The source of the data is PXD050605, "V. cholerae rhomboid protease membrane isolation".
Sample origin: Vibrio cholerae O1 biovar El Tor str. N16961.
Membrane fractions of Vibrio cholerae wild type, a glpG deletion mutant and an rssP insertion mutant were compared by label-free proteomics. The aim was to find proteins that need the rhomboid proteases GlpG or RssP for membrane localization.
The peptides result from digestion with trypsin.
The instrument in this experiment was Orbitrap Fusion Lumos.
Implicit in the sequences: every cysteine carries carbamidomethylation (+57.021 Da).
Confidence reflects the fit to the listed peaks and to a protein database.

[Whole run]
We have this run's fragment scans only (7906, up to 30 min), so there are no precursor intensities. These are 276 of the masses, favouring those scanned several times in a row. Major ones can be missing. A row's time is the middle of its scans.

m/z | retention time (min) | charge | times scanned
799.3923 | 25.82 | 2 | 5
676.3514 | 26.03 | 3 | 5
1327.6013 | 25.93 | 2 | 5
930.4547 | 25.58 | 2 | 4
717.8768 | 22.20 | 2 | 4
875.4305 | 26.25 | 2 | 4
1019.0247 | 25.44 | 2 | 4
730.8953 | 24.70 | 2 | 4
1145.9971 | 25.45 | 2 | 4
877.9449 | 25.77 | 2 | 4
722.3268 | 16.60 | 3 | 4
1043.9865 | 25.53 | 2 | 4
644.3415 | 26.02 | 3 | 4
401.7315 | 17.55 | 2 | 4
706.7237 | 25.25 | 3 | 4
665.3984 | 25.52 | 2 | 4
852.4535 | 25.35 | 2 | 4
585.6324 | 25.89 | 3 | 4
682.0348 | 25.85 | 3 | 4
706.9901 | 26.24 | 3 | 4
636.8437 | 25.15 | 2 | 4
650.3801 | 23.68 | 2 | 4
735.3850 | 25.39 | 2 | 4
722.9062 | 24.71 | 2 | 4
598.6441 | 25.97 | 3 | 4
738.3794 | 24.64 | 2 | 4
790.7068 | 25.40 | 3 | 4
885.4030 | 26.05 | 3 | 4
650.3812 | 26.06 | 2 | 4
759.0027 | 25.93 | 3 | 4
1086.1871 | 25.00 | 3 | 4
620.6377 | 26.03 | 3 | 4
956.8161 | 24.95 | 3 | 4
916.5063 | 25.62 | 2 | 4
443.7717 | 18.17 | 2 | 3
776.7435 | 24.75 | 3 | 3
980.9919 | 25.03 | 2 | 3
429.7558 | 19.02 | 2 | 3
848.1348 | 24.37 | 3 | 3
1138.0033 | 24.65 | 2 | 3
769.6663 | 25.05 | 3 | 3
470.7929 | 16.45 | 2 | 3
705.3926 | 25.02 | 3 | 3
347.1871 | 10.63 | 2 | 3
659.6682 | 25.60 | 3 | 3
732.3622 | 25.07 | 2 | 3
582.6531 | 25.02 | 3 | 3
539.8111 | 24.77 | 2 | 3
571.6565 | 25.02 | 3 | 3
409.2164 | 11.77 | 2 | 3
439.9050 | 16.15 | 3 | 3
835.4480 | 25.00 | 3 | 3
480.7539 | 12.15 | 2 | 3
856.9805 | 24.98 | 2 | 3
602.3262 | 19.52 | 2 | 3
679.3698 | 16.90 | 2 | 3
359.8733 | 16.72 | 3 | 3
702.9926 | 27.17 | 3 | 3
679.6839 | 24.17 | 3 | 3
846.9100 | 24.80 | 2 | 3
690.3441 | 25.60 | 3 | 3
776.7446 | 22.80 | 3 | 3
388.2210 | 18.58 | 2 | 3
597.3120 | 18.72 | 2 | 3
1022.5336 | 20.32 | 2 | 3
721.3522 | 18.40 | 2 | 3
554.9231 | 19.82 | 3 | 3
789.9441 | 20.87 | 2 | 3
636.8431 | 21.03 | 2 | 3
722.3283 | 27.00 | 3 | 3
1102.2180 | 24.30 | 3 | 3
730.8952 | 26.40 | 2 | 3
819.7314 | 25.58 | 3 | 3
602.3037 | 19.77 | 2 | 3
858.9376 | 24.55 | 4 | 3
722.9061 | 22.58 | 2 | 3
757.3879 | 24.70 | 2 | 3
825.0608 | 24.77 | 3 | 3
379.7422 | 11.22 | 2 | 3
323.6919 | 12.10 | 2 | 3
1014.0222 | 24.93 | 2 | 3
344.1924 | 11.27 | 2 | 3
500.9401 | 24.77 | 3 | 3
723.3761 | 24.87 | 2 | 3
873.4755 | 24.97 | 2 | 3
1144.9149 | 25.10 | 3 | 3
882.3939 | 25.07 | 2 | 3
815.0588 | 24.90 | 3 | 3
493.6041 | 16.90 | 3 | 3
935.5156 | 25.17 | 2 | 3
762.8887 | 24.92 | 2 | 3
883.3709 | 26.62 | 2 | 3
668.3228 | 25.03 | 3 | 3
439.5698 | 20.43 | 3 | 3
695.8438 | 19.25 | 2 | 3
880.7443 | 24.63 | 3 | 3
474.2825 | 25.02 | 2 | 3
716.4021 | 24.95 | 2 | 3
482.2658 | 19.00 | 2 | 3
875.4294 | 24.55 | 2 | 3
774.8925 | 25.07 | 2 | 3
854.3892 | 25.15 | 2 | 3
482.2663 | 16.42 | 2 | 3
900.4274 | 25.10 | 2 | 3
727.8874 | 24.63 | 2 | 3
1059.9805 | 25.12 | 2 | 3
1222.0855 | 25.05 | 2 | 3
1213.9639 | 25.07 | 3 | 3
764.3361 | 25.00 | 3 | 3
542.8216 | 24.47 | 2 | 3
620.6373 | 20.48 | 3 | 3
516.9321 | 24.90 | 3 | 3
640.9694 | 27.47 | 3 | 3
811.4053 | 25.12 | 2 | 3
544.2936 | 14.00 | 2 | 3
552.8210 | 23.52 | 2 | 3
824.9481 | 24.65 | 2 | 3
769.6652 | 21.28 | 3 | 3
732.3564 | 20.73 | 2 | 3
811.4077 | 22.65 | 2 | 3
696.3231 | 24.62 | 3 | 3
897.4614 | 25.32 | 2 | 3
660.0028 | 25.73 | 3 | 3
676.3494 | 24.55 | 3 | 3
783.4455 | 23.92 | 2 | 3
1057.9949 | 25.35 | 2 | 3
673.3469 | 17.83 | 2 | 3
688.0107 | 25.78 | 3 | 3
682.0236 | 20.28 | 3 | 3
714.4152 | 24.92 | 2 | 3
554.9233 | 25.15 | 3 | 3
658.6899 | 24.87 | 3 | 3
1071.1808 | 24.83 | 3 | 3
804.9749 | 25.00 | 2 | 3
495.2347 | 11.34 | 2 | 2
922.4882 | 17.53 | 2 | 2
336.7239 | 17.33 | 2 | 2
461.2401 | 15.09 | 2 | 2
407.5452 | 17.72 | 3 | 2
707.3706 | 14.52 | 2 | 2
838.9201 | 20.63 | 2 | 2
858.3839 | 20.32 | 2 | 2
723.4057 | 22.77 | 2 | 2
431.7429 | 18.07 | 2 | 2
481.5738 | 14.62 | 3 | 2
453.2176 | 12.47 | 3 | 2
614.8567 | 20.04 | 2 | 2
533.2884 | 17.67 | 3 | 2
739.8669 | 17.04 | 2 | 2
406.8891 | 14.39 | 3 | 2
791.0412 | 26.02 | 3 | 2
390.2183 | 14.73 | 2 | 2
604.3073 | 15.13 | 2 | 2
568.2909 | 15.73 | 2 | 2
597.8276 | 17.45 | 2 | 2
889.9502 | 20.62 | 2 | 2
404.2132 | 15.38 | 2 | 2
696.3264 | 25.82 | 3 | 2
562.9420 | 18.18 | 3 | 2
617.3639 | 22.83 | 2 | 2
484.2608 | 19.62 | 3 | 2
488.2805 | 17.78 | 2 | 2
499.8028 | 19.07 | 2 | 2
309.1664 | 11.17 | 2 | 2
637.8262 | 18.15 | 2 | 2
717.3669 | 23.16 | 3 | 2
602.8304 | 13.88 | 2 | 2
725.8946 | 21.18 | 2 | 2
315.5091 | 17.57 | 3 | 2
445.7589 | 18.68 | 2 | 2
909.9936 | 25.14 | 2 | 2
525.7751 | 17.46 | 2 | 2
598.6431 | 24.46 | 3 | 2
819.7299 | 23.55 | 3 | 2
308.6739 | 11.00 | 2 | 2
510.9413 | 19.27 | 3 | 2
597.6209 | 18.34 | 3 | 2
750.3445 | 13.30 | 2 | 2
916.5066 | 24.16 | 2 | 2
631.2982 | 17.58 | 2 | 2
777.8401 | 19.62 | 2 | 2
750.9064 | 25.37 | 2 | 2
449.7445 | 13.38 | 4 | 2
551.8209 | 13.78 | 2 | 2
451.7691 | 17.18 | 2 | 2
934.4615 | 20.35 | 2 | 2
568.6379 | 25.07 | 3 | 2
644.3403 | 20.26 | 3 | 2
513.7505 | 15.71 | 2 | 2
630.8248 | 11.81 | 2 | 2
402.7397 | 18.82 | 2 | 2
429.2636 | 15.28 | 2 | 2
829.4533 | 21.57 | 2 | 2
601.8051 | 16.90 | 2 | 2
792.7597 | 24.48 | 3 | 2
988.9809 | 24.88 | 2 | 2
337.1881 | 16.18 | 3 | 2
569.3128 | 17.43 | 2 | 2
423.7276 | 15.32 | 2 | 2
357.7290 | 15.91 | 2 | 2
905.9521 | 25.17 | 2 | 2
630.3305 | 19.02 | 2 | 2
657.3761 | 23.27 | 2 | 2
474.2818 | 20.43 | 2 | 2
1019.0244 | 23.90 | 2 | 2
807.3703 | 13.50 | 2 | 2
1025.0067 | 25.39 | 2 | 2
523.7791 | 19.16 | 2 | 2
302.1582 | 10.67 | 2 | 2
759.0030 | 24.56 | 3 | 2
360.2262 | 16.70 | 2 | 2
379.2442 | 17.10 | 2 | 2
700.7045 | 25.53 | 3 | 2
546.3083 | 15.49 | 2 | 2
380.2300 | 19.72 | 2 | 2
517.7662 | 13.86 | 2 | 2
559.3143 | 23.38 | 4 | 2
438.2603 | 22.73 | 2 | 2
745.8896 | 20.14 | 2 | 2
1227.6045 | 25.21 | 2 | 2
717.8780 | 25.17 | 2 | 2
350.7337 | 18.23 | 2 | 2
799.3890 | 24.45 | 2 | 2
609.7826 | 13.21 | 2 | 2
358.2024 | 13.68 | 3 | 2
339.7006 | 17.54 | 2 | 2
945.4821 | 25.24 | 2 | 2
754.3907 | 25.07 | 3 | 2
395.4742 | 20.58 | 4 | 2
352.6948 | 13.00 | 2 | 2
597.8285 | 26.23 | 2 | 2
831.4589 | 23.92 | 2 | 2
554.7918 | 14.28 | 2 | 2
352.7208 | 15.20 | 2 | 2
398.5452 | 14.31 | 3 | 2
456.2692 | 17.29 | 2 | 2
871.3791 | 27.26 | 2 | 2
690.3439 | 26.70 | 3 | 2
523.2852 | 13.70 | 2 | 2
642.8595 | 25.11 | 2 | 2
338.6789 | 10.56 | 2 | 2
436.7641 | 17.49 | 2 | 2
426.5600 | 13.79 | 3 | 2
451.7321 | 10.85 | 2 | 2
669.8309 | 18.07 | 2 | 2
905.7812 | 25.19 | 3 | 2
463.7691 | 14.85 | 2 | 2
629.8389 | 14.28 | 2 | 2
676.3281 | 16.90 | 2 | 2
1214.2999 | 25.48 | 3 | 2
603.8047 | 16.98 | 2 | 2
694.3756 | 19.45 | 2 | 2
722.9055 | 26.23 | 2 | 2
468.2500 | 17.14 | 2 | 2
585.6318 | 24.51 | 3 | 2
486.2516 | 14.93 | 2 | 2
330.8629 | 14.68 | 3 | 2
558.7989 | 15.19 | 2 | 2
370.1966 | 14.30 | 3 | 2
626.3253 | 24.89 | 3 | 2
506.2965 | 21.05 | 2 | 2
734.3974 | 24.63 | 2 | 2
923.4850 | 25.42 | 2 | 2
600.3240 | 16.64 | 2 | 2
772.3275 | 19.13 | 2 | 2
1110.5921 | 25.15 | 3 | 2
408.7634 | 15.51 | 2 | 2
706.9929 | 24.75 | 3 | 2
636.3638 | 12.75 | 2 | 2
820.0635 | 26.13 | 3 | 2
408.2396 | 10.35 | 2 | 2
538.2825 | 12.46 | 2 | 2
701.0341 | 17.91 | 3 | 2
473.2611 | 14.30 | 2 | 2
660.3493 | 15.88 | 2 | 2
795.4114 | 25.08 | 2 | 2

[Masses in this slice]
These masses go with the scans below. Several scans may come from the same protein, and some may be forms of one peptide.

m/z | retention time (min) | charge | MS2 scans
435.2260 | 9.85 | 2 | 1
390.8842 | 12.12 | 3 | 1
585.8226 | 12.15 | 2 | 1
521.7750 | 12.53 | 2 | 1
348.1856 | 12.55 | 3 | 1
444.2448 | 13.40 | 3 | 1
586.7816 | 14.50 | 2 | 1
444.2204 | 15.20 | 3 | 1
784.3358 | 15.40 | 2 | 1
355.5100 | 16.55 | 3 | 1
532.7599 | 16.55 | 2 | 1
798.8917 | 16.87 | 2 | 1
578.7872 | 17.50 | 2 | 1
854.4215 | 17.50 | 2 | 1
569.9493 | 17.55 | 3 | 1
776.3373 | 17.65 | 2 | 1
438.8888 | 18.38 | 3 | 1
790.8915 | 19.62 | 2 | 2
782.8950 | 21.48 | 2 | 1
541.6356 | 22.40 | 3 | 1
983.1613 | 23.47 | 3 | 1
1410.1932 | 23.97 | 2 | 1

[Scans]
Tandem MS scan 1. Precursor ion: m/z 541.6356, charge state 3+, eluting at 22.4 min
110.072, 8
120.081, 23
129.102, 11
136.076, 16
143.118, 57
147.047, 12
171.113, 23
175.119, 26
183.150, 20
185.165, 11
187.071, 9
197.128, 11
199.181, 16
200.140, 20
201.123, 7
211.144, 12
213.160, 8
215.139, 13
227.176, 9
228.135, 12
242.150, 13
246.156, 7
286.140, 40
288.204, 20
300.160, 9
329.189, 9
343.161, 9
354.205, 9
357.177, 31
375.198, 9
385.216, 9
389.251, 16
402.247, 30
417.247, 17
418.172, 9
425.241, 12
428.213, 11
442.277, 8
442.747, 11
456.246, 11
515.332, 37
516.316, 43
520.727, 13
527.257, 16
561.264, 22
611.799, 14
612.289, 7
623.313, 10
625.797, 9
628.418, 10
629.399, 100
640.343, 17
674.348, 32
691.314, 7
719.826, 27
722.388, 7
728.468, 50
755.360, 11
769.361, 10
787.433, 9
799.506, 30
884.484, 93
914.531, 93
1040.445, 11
First choice: NIGQNIVPIIADEAR (prob. 0.99)
Source protein: Pyruvate dehydrogenase E1 component (VC_2414, Q9KPF4)
Peak identities:
175.119 y1
246.156 y2
375.198 y3
561.264 y5
674.348 y6
787.433 y7
884.484 y8
442.747 y8 2+
228.135 b2
527.257 b5
640.343 b6
385.216 y7-H2O 2+
623.313 b6-NH3
722.388 b7-NH3
200.140 a2

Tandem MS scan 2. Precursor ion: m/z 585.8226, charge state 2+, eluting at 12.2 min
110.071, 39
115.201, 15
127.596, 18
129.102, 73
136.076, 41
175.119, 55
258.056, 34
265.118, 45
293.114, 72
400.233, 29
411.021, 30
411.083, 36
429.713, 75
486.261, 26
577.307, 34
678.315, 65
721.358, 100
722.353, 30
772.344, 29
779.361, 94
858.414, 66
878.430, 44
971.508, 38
First choice: KALHGYTPQR (prob. 0.99)
Source protein: Pyruvate dehydrogenase E1 component (VC_2414, Q9KPF4)
Peak identities:
175.119 y1
400.233 y3
721.358 y6
858.414 y7
429.713 y7 2+
971.508 y8
486.261 y8 2+
577.307 p-NH3 2+
265.118 int YT
110.071 imm(H)
136.076 imm(Y)

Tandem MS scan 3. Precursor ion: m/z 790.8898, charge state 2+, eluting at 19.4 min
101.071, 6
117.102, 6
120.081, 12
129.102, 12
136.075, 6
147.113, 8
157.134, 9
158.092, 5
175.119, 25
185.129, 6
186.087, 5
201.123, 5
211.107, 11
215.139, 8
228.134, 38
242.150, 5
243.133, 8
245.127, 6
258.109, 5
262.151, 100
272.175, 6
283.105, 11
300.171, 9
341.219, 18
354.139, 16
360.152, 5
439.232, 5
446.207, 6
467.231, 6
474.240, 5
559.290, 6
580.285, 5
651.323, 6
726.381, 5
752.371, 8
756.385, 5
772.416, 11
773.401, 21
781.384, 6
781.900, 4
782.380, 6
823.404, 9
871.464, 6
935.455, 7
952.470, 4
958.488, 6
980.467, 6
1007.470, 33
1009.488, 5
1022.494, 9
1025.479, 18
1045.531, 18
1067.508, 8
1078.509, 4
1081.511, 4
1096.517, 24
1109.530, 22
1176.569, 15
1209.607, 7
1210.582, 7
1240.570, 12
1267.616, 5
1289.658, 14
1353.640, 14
First choice: VQLMSSGTIM[Oxidation]NEVR (prob. 0.90)
Source protein: Pyruvate dehydrogenase E1 component (VC_2414, Q9KPF4)
Peak identities:
175.119 y1
935.455 y8
1022.494 y9
1109.530 y10
1240.570 y11
1353.640 y12
228.134 b2
341.219 b3
559.290 b5
158.092 y1-NH3
871.464 y8-CH4SO
1045.531 y10-CH4SO
1176.569 y11-CH4SO
1289.658 y12-CH4SO
211.107 b2-NH3
781.900 p-H2O 2+
782.380 p-NH3 2+
101.071 imm(Q)

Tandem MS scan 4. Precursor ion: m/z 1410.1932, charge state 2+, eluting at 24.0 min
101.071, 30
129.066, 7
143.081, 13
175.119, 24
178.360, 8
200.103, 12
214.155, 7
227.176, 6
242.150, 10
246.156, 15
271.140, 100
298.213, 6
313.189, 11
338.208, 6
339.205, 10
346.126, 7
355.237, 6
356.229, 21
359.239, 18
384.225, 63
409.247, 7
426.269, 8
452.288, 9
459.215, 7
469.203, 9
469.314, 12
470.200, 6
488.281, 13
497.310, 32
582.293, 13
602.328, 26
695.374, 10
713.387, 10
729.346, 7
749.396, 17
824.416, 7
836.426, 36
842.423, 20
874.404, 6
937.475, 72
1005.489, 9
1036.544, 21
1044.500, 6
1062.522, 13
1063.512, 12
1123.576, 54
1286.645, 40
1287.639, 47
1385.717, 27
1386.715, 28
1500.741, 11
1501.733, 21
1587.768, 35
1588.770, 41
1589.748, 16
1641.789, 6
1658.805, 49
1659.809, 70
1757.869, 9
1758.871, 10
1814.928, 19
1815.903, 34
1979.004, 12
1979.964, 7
First choice: AAQILSEEYGVASDVYSVTSFNELAR (prob. 0.99)
Source protein: Pyruvate dehydrogenase E1 component (VC_2414, Q9KPF4)
Peak identities:
175.119 y1
246.156 y2
359.239 y3
488.281 y4
602.328 y5
749.396 y6
836.426 y7
937.475 y8
1036.544 y9
1123.576 y10
1286.645 y11
1385.717 y12
1500.741 y13
1587.768 y14
1658.805 y15
1757.869 y16
143.081 b2
271.140 b3
384.225 b4
497.310 b5
713.387 b7
842.423 b8
1005.489 b9
1062.522 b10
1641.789 y15-NH3
695.374 b7-H2O
824.416 b8-H2O
1044.500 b10-H2O
356.229 a4
469.314 a5
200.103 int AQ
214.155 int QI-CO
227.176 int IL
242.150 int QI
313.189 int AQI
346.126 int SEE
355.237 int QIL
426.269 int AQIL
101.071 imm(Q)
1287.639 y11 isotope
1386.715 y12 isotope
1501.733 y13 isotope
1588.770 y14 isotope
1659.809 y15 isotope
1758.871 y16 isotope

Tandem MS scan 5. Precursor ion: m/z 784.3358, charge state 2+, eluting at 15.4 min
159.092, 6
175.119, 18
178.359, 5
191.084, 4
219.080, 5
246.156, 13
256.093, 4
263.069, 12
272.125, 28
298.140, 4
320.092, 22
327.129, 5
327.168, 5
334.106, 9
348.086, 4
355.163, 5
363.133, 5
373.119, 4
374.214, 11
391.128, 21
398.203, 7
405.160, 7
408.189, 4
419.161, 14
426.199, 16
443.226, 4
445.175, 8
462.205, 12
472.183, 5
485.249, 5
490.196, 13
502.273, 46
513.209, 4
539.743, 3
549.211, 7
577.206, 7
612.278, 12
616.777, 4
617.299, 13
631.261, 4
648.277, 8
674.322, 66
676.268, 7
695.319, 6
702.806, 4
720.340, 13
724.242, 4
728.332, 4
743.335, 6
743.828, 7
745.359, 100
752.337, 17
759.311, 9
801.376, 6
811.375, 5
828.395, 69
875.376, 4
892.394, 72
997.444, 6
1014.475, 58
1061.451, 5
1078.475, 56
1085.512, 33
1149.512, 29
First choice: VGDM[Oxidation]AWM[Oxidation]AGDQQAR (prob. 0.99)
Source protein: Pyruvate dehydrogenase E1 component (VC_2414, Q9KPF4)
Peak identities:
175.119 y1
246.156 y2
374.214 y3
502.273 y4
617.299 y5
674.322 y6
745.359 y7
892.394 y8
1078.475 y9
539.743 y9 2+
1149.512 y10
272.125 b3
419.161 b4
490.196 b5
485.249 y4-NH3
728.332 y7-NH3
828.395 y8-CH4SO
875.376 y8-NH3
1014.475 y9-CH4SO
1061.451 y9-NH3
1085.512 y10-CH4SO
355.163 b4-CH4SO
426.199 b5-CH4SO
472.183 b5-H2O
612.278 b6-CH4SO
759.311 b7-CH4SO
462.205 a5
752.337 p-CH4SO 2+
191.084 int M[Oxidation]A-CO
219.080 int M[Oxidation]A
263.069 int DM[Oxidation]
320.092 int GDM[Oxidation]
334.106 int DM[Oxidation]A
391.128 int GDM[Oxidation]A
405.160 int M[Oxidation]AW
159.092 imm(W)

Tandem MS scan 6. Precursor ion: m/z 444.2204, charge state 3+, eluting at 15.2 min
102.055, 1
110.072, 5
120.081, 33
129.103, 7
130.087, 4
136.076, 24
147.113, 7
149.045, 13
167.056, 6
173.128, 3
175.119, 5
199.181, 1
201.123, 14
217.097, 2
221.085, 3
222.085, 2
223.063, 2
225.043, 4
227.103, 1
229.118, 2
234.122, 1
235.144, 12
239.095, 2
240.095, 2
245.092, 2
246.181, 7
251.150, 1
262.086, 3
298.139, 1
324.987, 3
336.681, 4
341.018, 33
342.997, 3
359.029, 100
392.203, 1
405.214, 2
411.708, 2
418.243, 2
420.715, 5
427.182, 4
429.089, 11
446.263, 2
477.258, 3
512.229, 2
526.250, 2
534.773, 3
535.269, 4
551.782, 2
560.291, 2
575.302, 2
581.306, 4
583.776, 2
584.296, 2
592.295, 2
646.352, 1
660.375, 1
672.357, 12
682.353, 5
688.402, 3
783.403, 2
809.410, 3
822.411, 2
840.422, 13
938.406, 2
First choice: FNM[Oxidation]LHPEAEVK (prob. 0.99)
Source protein: Pyruvate dehydrogenase E1 component (VC_2414, Q9KPF4)
Peak identities:
147.113 y1
246.181 y2
446.263 y4
575.302 y5
672.357 y6
336.681 y6 2+
809.410 y7
405.214 y7 2+
535.269 y9 2+
592.295 y10 2+
129.103 y1-H2O
130.087 y1-NH3
560.291 y10-CH4SO 2+
245.092 b2-NH3
938.406 b8-H2O
583.776 b10-H2O 2+
234.122 a2
298.139 int PEA
427.182 int PEAE
512.229 int NM[Oxidation]LH
526.250 int PEAEV
102.055 imm(E)
110.072 imm(H)
120.081 imm(F)

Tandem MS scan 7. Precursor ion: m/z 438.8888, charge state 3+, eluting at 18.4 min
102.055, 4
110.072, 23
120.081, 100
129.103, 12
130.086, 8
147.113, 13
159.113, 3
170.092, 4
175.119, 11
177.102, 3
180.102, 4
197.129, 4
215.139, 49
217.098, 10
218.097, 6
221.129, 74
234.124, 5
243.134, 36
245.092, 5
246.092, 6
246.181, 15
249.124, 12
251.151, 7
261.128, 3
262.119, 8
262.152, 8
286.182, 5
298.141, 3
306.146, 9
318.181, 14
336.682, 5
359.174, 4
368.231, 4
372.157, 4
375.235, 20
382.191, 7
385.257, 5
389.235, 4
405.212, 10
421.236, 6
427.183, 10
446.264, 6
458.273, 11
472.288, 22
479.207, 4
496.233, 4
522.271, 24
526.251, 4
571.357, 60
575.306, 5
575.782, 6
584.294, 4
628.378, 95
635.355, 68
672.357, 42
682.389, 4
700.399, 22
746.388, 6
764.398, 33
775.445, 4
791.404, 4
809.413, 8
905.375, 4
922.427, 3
Compared with scan 6, this peptide measures about 15.99 Da lighter. The peaks in common include that scan's y1, y2, y4, y5, y6, y6 2+, y7 and y7 2+. Shifted by that mass, divided by the ion's charge: scan 6's y10 2+ to 584.294.
First choice: FNMLHPEAEVK (prob. 0.99)
Source protein: Pyruvate dehydrogenase E1 component (VC_2414, Q9KPF4)
Peak identities:
147.113 y1
246.181 y2
446.264 y4
575.306 y5
672.357 y6
336.682 y6 2+
809.413 y7
405.212 y7 2+
584.294 y10 2+
262.119 b2
129.103 y1-H2O
130.086 y1-NH3
791.404 y7-H2O
245.092 b2-NH3
922.427 b8-H2O
234.124 a2
298.141 int PEA
359.174 int NML
382.191 int MLH
427.183 int PEAE
496.233 int NMLH
526.251 int PEAEV
102.055 imm(E)
110.072 imm(H)
120.081 imm(F)

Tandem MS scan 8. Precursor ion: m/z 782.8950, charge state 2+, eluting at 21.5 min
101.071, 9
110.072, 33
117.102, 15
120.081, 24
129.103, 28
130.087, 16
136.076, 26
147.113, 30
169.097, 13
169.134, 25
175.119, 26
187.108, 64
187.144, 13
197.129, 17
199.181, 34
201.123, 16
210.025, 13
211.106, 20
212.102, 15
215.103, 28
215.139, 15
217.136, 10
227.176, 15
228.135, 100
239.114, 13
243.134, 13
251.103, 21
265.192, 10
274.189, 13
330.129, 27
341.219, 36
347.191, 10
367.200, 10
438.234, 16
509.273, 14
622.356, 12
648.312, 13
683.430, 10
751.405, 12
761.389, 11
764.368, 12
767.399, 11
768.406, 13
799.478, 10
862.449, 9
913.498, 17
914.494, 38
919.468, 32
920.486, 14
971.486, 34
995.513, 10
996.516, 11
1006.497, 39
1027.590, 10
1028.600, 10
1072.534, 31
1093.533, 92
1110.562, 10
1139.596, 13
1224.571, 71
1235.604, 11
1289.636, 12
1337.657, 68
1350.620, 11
Compared with scan 3, the neutral mass is about 15.99 Da lighter. The peaks in common include scan 3's b2, b3 and y1. Moved by the same mass: scan 3's y8 to 919.468, y9 to 1006.497, y10 to 1093.533, y11 to 1224.571, y12 to 1337.657.
First choice: VQLMSSGTIMNEVR (prob. 0.99)
Source protein: Pyruvate dehydrogenase E1 component (VC_2414, Q9KPF4)
Peak identities:
175.119 y1
274.189 y2
648.312 y5
862.449 y7
919.468 y8
1006.497 y9
1093.533 y10
1224.571 y11
1337.657 y12
228.135 b2
341.219 b3
211.106 b2-NH3
101.071 imm(Q)
Another precursor seems to contribute: DVDYTGYELAAGYK/2 at m/z 782.86, with y1 147.113, b2 215.103, b3 330.129, y3 367.200, y4 438.234, y5 509.273, y6 622.356, y7 751.405, y9 971.486, y10 1072.534, y11 1235.604, y12 1350.620

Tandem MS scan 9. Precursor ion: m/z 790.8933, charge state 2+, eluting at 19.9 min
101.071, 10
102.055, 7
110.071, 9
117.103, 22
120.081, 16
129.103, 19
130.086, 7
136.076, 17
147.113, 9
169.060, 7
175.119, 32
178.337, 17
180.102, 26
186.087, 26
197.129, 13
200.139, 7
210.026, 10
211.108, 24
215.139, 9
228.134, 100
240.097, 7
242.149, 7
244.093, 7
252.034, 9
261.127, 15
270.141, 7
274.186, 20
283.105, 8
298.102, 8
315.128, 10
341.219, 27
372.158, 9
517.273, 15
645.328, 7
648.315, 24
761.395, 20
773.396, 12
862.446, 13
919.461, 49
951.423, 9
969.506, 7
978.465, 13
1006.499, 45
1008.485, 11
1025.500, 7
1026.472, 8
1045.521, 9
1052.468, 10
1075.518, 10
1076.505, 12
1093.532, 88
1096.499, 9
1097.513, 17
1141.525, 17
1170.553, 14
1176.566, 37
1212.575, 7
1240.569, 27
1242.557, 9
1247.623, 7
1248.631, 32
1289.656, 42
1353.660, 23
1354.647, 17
Same precursor as scan 3 and at about the same time. A modification may sit on another residue here, which would move the fragments between the two sites. Recurring here: that scan's b2, b3, y1, y11 and y12.
First choice: VQLM[Oxidation]SSGTIMNEVR (prob. 0.99)
Source protein: Pyruvate dehydrogenase E1 component (VC_2414, Q9KPF4)
Peak identities:
175.119 y1
274.186 y2
517.273 y4
648.315 y5
761.395 y6
862.446 y7
919.461 y8
1006.499 y9
1093.532 y10
1240.569 y11
1353.660 y12
228.134 b2
341.219 b3
1075.518 y10-H2O
1076.505 y10-NH3
1176.566 y11-CH4SO
1289.656 y12-CH4SO
211.108 b2-NH3
200.139 a2
197.129 int TI-H2O
215.139 int TI
242.149 int QL
244.093 int NE
261.127 int LM[Oxidation]
101.071 imm(Q)
102.055 imm(E)

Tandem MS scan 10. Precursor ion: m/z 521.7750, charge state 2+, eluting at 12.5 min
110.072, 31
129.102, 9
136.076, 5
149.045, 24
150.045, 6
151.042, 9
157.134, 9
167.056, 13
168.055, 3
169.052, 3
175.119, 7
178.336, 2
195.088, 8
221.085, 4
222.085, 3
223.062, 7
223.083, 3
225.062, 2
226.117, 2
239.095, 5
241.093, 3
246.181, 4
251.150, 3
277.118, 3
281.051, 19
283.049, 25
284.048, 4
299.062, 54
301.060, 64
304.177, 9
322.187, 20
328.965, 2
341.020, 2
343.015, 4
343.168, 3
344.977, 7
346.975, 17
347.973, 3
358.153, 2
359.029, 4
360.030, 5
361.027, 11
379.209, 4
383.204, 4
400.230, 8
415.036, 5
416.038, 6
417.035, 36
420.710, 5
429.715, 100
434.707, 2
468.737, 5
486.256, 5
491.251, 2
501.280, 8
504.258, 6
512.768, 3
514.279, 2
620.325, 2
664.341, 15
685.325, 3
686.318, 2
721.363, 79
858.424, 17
Against scan 2, this peptide measures about 128.10 Da lighter. Shared peaks include scan 2's y1, y3, y6, y7, y7 2+ and y8 2+.
First choice: ALHGYTPQR (prob. 0.99)
Source protein: Pyruvate dehydrogenase E1 component (VC_2414, Q9KPF4)
Peak identities:
175.119 y1
400.230 y3
501.280 y4
664.341 y5
721.363 y6
858.424 y7
429.715 y7 2+
486.256 y8 2+
322.187 b3
379.209 b4
383.204 y3-NH3
420.710 y7-H2O 2+
304.177 b3-H2O
157.134 a2
512.768 p-H2O 2+
195.088 int HG
226.117 int PQ
251.150 int LH
358.153 int HGY
110.072 imm(H)
136.076 imm(Y)

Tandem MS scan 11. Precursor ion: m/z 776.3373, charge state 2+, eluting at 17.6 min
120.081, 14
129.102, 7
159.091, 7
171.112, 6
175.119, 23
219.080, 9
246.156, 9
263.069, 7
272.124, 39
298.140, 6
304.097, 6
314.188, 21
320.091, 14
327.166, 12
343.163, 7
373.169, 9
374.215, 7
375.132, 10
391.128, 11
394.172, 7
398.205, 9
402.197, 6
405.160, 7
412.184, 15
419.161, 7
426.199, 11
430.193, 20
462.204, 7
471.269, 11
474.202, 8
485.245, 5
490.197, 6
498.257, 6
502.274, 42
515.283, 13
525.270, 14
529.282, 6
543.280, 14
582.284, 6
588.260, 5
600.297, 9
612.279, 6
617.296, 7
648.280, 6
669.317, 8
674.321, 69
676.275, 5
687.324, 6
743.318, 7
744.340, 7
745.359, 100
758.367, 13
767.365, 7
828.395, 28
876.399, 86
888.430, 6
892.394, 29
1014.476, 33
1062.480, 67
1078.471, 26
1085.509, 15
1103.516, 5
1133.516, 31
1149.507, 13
Against scan 5, this peptide measures about 16.00 Da lighter. The peaks in common include that scan's b5, y1, y2, y3, y4, y5, y6 and y7. Moved by the same mass: scan 5's y8 to 876.399, y9 to 1062.480, y10 to 1133.516.
First choice: VGDM[Oxidation]AWMAGDQQAR (prob. 0.99)
Source protein: Pyruvate dehydrogenase E1 component (VC_2414, Q9KPF4)
Peak identities:
175.119 y1
246.156 y2
374.215 y3
502.274 y4
617.296 y5
674.321 y6
745.359 y7
876.399 y8
1062.480 y9
1133.516 y10
272.124 b3
419.161 b4
490.197 b5
676.275 b6
485.245 y4-NH3
430.193 y8-NH3 2+
426.199 b5-CH4SO
612.279 b6-CH4SO
743.318 b7-CH4SO
129.102 a2
462.204 a5
648.280 a6
744.340 p-CH4SO 2+
219.080 int M[Oxidation]A
263.069 int DM[Oxidation]
320.091 int GDM[Oxidation]
375.132 int MAGD
391.128 int GDM[Oxidation]A
405.160 int M[Oxidation]AW
159.091 imm(W)

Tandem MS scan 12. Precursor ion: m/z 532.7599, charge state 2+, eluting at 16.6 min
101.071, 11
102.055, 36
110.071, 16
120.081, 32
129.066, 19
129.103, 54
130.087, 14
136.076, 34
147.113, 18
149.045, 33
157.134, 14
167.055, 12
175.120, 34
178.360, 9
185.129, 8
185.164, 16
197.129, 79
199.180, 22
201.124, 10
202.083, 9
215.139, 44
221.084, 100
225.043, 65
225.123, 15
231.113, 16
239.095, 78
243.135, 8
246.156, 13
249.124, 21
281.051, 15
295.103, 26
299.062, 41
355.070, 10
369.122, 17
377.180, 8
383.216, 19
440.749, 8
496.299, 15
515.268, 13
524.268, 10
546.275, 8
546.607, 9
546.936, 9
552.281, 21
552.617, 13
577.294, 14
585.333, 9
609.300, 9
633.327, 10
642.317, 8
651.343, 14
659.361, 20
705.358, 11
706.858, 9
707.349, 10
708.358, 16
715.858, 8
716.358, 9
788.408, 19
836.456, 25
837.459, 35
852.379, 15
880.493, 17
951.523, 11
First choice: EFEYLHAR (prob. 0.99)
Source protein: Pyruvate dehydrogenase E1 component (VC_2414, Q9KPF4)
Peak identities:
175.120 y1
246.156 y2
383.216 y3
496.299 y4
659.361 y5
788.408 y6
102.055 a1
249.124 a2
110.071 imm(H)
120.081 imm(F)
136.076 imm(Y)

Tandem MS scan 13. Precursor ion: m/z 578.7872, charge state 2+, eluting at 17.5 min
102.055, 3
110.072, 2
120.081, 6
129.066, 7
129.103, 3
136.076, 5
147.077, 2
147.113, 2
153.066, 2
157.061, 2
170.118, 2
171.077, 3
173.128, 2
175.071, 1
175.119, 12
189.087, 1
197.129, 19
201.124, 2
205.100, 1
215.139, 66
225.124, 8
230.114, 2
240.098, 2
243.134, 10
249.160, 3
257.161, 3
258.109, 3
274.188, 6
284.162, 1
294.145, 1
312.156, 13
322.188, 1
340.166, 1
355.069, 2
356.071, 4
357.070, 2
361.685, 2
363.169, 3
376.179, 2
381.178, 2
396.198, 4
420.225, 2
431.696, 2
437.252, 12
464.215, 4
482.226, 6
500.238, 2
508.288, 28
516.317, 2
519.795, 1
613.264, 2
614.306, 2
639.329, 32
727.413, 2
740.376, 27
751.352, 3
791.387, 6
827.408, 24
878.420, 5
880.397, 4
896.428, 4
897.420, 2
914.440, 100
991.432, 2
First choice: EISSTMAYVR (prob. 0.99)
Source protein: Pyruvate dehydrogenase E1 component (VC_2414, Q9KPF4)
Peak identities:
175.119 y1
274.188 y2
437.252 y3
508.288 y4
639.329 y5
740.376 y6
827.408 y7
914.440 y8
243.134 b2
257.161 y2-NH3
420.225 y3-NH3
361.685 y6-H2O 2+
896.428 y8-H2O
897.420 y8-NH3
225.124 b2-H2O
312.156 b3-H2O
500.238 b5-H2O
102.055 a1
215.139 a2
147.077 int SS-CO
157.061 int SS-H2O
171.077 int ST-H2O
173.128 int IS-CO
175.071 int SS
189.087 int ST
201.124 int IS
136.076 imm(Y)

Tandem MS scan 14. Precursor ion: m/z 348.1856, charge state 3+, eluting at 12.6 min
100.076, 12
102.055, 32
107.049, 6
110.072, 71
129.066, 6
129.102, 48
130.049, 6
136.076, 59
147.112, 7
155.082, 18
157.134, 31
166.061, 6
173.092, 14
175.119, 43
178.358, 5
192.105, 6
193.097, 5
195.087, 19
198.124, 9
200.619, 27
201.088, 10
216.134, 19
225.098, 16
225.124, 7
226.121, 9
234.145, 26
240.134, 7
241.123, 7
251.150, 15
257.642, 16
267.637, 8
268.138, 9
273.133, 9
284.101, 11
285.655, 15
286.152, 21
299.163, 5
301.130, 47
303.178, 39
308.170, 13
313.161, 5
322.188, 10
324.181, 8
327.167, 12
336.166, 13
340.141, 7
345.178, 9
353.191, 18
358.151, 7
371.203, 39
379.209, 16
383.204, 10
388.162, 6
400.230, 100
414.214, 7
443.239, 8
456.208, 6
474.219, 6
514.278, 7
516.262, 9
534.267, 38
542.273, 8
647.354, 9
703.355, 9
The same neutral mass as scan 10, at another charge and at about the same time. Shared peaks include scan 10's b3, b4, y1 and y3.
First choice: ALHGYTPQR (prob. 0.99)
Source protein: Pyruvate dehydrogenase E1 component (VC_2414, Q9KPF4)
Peak identities:
175.119 y1
303.178 y2
400.230 y3
200.619 y3 2+
322.188 b3
379.209 b4
542.273 b5
286.152 y2-NH3
383.204 y3-NH3
192.105 y3-NH3 2+
703.355 y6-H2O
313.161 b6-H2O 2+
157.134 a2
514.278 a5
195.087 int HG
198.124 int PQ-CO
226.121 int PQ
251.150 int LH
308.170 int LHG
327.167 int TPQ
358.151 int HGY
110.072 imm(H)
136.076 imm(Y)

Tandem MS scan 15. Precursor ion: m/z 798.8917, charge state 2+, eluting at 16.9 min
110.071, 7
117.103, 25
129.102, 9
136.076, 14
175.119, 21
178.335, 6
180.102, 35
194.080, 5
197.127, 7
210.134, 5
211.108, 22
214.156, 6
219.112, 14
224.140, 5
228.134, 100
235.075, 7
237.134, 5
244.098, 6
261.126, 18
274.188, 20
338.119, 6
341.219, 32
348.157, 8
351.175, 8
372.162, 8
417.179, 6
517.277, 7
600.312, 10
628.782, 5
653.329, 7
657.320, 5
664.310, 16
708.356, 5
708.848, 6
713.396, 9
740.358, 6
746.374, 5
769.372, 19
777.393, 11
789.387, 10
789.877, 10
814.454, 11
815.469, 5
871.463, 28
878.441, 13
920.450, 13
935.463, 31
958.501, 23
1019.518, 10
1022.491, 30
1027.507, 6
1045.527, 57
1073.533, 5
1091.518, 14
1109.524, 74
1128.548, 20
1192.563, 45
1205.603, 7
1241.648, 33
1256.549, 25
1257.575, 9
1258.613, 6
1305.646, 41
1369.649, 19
Relative to scan 9, this peptide measures about 16.00 Da heavier. Recurring here: scan 9's b2, b3, y1, y2 and y4. Moved by the same mass: scan 9's y5 to 664.310, y6 to 777.393, y7 to 878.441, y8 to 935.463, y9 to 1022.491.
First choice: VQLM[Oxidation]SSGTIM[Oxidation]NEVR (prob. 0.99)
Source protein: Pyruvate dehydrogenase E1 component (VC_2414, Q9KPF4)
Peak identities:
175.119 y1
274.188 y2
517.277 y4
664.310 y5
777.393 y6
878.441 y7
935.463 y8
1022.491 y9
1109.524 y10
628.782 y11 2+
1369.649 y12
228.134 b2
341.219 b3
600.312 y5-CH4SO
713.396 y6-CH4SO
871.463 y8-CH4SO
958.501 y9-CH4SO
1045.527 y10-CH4SO
1091.518 y10-H2O
1192.563 y11-CH4SO
1305.646 y12-CH4SO
740.358 y13-H2O 2+
211.108 b2-NH3
789.877 p-H2O 2+
235.075 int M[Oxidation]S
261.126 int LM[Oxidation]
348.157 int LM[Oxidation]S

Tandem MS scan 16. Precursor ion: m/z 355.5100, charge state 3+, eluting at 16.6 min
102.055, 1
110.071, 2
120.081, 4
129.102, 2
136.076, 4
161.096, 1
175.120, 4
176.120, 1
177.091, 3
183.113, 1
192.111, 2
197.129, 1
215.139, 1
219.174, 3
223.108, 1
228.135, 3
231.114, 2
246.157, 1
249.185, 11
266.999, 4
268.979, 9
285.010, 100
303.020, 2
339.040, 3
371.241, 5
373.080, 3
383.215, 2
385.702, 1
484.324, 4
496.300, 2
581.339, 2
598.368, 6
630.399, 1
Same neutral mass as scan 12, at another charge and at about the same time. Shared peaks include that scan's y1, y2, y3 and y4.
First choice: EFEYLHAR (prob. 0.90)
Source protein: Pyruvate dehydrogenase E1 component (VC_2414, Q9KPF4)
Peak identities:
175.120 y1
246.157 y2
383.215 y3
192.111 y3 2+
496.300 y4
385.702 y6-H2O 2+
102.055 a1
110.071 imm(H)
120.081 imm(F)
136.076 imm(Y)

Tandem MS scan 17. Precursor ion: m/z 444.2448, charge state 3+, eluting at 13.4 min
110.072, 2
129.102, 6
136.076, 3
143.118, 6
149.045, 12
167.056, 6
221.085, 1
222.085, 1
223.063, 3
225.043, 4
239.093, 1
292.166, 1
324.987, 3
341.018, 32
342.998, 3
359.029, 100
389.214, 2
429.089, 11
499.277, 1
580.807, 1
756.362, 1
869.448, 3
First choice: GIYKLETHAGNK (prob. 0.90)
Source protein: Pyruvate dehydrogenase E1 component (VC_2414, Q9KPF4)
Peak identities:
389.214 y4
756.362 y7
869.448 y8
499.277 y9 2+
580.807 y10 2+
129.102 y1-H2O
143.118 a2
110.072 imm(H)
136.076 imm(Y)

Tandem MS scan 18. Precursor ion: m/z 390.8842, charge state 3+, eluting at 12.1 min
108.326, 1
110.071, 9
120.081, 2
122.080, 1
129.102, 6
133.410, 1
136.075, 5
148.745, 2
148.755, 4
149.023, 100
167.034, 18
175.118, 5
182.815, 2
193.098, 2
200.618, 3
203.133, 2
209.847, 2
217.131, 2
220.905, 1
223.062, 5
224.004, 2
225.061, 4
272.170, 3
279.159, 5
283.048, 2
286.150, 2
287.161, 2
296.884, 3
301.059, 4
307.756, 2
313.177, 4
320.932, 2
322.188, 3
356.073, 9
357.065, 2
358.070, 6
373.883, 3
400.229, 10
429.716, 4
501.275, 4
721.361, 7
The same neutral mass as scan 2, in a different charge state and at about the same time. The peaks in common include that scan's y1, y3, y6 and y7 2+.
First choice: KALHGYTPQR (prob. 0.99)
Source protein: Pyruvate dehydrogenase E1 component (VC_2414, Q9KPF4)
Peak identities:
175.118 y1
400.229 y3
200.618 y3 2+
501.275 y4
721.361 y6
429.716 y7 2+
286.150 y2-NH3
217.131 b4-NH3 2+
322.188 int ALH
110.071 imm(H)
136.075 imm(Y)

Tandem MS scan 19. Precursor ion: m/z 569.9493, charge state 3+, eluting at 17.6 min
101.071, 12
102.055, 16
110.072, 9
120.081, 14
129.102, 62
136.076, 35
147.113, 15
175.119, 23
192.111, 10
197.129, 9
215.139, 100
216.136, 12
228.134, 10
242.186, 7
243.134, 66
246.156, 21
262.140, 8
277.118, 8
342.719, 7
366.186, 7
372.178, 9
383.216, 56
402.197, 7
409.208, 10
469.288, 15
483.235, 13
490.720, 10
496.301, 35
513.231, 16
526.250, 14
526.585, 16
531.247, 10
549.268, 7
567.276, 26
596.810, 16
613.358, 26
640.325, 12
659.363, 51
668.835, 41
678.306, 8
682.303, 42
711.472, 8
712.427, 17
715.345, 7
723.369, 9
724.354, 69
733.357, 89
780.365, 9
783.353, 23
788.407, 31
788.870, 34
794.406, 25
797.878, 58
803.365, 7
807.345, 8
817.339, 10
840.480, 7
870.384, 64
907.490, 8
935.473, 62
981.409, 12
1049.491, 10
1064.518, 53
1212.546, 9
Compared with scan 16, the neutral mass is about 643.32 Da heavier. Recurring here: that scan's y1, y2, y3, y3 2+ and y4.
First choice: LEEGSKEFEYLHAR (prob. 0.99)
Source protein: Pyruvate dehydrogenase E1 component (VC_2414, Q9KPF4)
Peak identities:
175.119 y1
246.156 y2
383.216 y3
192.111 y3 2+
496.301 y4
659.363 y5
788.407 y6
935.473 y7
1064.518 y8
596.810 y9 2+
640.325 y10 2+
668.835 y11 2+
733.357 y12 2+
797.878 y13 2+
243.134 b2
372.178 b3
1212.546 b10
366.186 y3-NH3
724.354 y12-H2O 2+
788.870 y13-H2O 2+
215.139 a2
216.136 int SK
277.118 int EF
402.197 int EGSK
102.055 imm(E)
110.072 imm(H)
120.081 imm(F)
136.076 imm(Y)
Another precursor seems to contribute: LKELEVQSTDGTFDK/3 at m/z 570.62, with y1 147.113, b2 242.186, y2 262.140, y3 409.208, y5 567.276, b5 613.358, y6 682.303, b6 712.427, y7 783.353, b7 840.480, y8 870.384

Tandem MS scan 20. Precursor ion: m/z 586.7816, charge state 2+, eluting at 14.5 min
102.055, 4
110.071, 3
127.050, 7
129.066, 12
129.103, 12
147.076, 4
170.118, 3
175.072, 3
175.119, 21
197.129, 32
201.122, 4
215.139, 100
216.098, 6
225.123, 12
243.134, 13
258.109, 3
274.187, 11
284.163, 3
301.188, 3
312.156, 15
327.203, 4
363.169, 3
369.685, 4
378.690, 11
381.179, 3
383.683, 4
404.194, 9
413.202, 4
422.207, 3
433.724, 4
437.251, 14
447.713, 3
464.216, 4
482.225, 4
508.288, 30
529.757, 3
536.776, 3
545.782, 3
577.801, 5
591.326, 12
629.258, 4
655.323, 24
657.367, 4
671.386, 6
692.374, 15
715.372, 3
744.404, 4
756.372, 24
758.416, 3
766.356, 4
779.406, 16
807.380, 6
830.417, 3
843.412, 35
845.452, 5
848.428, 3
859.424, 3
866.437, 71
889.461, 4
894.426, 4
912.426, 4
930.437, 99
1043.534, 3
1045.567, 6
Against scan 13, this peptide measures about 15.99 Da heavier. Recurring here: that scan's b2, y1, y2, y3 and y4. Shifted by that mass: that scan's y5 to 655.323, y6 to 756.372, y8 to 930.437.
First choice: EISSTM[Oxidation]AYVR (prob. 0.99)
Source protein: Pyruvate dehydrogenase E1 component (VC_2414, Q9KPF4)
Peak identities:
175.119 y1
274.187 y2
437.251 y3
508.288 y4
655.323 y5
756.372 y6
378.690 y6 2+
422.207 y7 2+
930.437 y8
243.134 b2
591.326 y5-CH4SO
692.374 y6-CH4SO
369.685 y6-H2O 2+
779.406 y7-CH4SO
413.202 y7-H2O 2+
866.437 y8-CH4SO
912.426 y8-H2O
225.123 b2-H2O
312.156 b3-H2O
102.055 a1
215.139 a2
147.076 int SS-CO
175.072 int SS
201.122 int IS

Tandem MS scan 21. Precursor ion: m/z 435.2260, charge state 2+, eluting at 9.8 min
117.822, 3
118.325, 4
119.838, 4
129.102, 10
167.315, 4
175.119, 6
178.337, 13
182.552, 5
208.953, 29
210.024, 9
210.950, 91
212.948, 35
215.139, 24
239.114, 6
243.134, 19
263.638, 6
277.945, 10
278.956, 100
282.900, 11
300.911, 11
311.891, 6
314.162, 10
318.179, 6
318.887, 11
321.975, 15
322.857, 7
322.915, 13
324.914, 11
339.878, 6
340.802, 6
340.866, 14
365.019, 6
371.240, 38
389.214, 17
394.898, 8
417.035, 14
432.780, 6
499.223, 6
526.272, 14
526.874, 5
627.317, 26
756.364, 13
First choice: LETHAGNK (prob. 0.99)
Source protein: Pyruvate dehydrogenase E1 component (VC_2414, Q9KPF4)
Peak identities:
318.179 y3
389.214 y4
526.272 y5
263.638 y5 2+
627.317 y6
314.162 y6 2+
756.364 y7
243.134 b2
129.102 y1-H2O
215.139 a2

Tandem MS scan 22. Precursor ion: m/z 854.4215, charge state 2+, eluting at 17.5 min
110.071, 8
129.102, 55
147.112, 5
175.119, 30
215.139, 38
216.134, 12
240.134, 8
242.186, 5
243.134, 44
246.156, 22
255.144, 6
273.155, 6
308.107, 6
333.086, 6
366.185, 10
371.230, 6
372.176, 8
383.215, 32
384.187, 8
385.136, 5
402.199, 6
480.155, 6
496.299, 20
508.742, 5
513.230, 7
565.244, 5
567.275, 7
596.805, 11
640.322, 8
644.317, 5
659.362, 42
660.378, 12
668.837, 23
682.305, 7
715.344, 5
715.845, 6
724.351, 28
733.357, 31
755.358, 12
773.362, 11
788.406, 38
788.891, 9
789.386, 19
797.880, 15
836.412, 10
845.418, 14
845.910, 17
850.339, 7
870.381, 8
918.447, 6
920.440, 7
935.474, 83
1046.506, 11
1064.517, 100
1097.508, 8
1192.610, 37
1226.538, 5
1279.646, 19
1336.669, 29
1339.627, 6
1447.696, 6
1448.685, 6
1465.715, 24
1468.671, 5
The same neutral mass as scan 19, in a different charge state and at about the same time. Shared peaks include scan 19's y6, y7, y8, y9 2+, y10 2+, y11 2+, y12 2+ and y13 2+.
First choice: LEEGSKEFEYLHAR (prob. 0.99)
Source protein: Pyruvate dehydrogenase E1 component (VC_2414, Q9KPF4)
Peak identities:
175.119 y1
246.156 y2
383.215 y3
496.299 y4
659.362 y5
788.406 y6
935.474 y7
1064.517 y8
1192.610 y9
596.805 y9 2+
1279.646 y10
640.322 y10 2+
1336.669 y11
668.837 y11 2+
1465.715 y12
733.357 y12 2+
797.880 y13 2+
243.134 b2
372.176 b3
773.362 b7
920.440 b8
366.185 y3-NH3
918.447 y7-NH3
1046.506 y8-H2O
1447.696 y12-H2O
1448.685 y12-NH3
724.351 y12-H2O 2+
755.358 b7-H2O
215.139 a2
845.418 p-H2O 2+
845.910 p-NH3 2+
216.134 int SK
255.144 int GSK-H2O
273.155 int GSK
402.199 int EGSK
110.071 imm(H)

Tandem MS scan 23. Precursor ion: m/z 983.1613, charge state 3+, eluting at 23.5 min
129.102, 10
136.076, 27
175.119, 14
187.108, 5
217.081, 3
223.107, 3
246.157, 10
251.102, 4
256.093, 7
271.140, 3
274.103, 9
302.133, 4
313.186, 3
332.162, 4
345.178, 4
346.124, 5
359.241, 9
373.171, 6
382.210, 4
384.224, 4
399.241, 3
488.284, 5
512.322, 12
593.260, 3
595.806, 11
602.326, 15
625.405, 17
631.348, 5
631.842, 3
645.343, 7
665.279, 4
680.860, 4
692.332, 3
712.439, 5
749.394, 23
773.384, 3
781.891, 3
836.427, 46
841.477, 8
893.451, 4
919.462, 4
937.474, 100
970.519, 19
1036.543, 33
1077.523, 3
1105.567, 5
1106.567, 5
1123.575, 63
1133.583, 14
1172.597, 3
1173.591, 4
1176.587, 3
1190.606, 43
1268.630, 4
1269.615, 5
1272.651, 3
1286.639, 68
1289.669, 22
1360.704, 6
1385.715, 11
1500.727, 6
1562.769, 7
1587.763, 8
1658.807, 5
Compared with scan 4, this peptide measures about 128.09 Da heavier. Shared peaks include that scan's y8, y9, y10, y11, y12, y13, y14 and y15. Moved by the same mass: that scan's b4 to 512.322 (b5 here), b5 to 625.405 (b6 here), b7 to 841.477 (b8 here), b8 to 970.519 (b9 here), b9 to 1133.583 (b10 here).
First choice: KAAQILSEEYGVASDVYSVTSFNELAR (prob. 0.99)
Source protein: Pyruvate dehydrogenase E1 component (VC_2414, Q9KPF4)
Peak identities:
175.119 y1
246.157 y2
359.241 y3
488.284 y4
602.326 y5
749.394 y6
836.427 y7
937.474 y8
1036.543 y9
1123.575 y10
1286.639 y11
1385.715 y12
1500.727 y13
1587.763 y14
1658.807 y15
512.322 b5
625.405 b6
712.439 b7
841.477 b8
970.519 b9
1133.583 b10
1190.606 b11
595.806 b11 2+
1289.669 b12
645.343 b12 2+
1360.704 b13
680.860 b13 2+
1562.769 b15
781.891 b15 2+
1173.591 b22 2+
919.462 y8-H2O
1105.567 y10-H2O
1268.630 y11-H2O
1269.615 y11-NH3
382.210 b4-NH3
1172.597 b11-H2O
1272.651 b12-NH3
187.108 int SV
217.081 int SE
223.107 int YS-CO
251.102 int YS
256.093 int ASD-H2O
271.140 int AAQ
274.103 int ASD
302.133 int SDV
313.186 int AQI
346.124 int SEE
373.171 int VASD
384.224 int AAQI
136.076 imm(Y)
1106.567 y10-H2O isotope

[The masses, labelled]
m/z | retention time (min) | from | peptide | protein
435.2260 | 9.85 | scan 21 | LETHAGNK | Pyruvate dehydrogenase E1 component (Q9KPF4)
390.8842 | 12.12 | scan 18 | KALHGYTPQR | Pyruvate dehydrogenase E1 component (Q9KPF4)
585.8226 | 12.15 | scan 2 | KALHGYTPQR | Pyruvate dehydrogenase E1 component (Q9KPF4)
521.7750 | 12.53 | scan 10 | ALHGYTPQR | Pyruvate dehydrogenase E1 component (Q9KPF4)
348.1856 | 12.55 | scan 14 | ALHGYTPQR | Pyruvate dehydrogenase E1 component (Q9KPF4)
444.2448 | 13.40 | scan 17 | GIYKLETHAGNK | Pyruvate dehydrogenase E1 component (Q9KPF4)
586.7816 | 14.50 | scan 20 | EISSTM[Oxidation]AYVR | Pyruvate dehydrogenase E1 component (Q9KPF4)
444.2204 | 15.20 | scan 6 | FNM[Oxidation]LHPEAEVK | Pyruvate dehydrogenase E1 component (Q9KPF4)
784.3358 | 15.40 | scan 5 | VGDM[Oxidation]AWM[Oxidation]AGDQQAR | Pyruvate dehydrogenase E1 component (Q9KPF4)
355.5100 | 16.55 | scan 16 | EFEYLHAR | Pyruvate dehydrogenase E1 component (Q9KPF4)
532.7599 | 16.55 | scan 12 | EFEYLHAR | Pyruvate dehydrogenase E1 component (Q9KPF4)
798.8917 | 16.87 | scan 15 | VQLM[Oxidation]SSGTIM[Oxidation]NEVR | Pyruvate dehydrogenase E1 component (Q9KPF4)
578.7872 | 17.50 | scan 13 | EISSTMAYVR | Pyruvate dehydrogenase E1 component (Q9KPF4)
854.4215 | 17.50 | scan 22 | LEEGSKEFEYLHAR | Pyruvate dehydrogenase E1 component (Q9KPF4)
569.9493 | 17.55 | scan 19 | LEEGSKEFEYLHAR | Pyruvate dehydrogenase E1 component (Q9KPF4)
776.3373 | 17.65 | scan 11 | VGDM[Oxidation]AWMAGDQQAR | Pyruvate dehydrogenase E1 component (Q9KPF4)
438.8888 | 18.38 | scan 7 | FNMLHPEAEVK | Pyruvate dehydrogenase E1 component (Q9KPF4)
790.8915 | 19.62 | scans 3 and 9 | VQLM[Oxidation]SSGTIMNEVR | Pyruvate dehydrogenase E1 component (Q9KPF4)
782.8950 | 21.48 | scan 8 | VQLMSSGTIMNEVR | Pyruvate dehydrogenase E1 component (Q9KPF4)
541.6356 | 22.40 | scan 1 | NIGQNIVPIIADEAR | Pyruvate dehydrogenase E1 component (Q9KPF4)
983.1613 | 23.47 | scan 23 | KAAQILSEEYGVASDVYSVTSFNELAR | Pyruvate dehydrogenase E1 component (Q9KPF4)
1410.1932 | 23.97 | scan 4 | AAQILSEEYGVASDVYSVTSFNELAR | Pyruvate dehydrogenase E1 component (Q9KPF4)

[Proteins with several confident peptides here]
- Scans 1, 2, 3, 4, 5, 6, 7, 8, 9, 10, 11, 12, 13, 14, 15, 16, 17, 18, 19, 20, 21, 22 and 23: 13 peptides of Pyruvate dehydrogenase E1 component (VC_2414, Q9KPF4). These scans cover residues 442-455, 457-466, 492-501, 511-525, 608-621, 712-723, 726-766 and 774-784 of its 886 residues.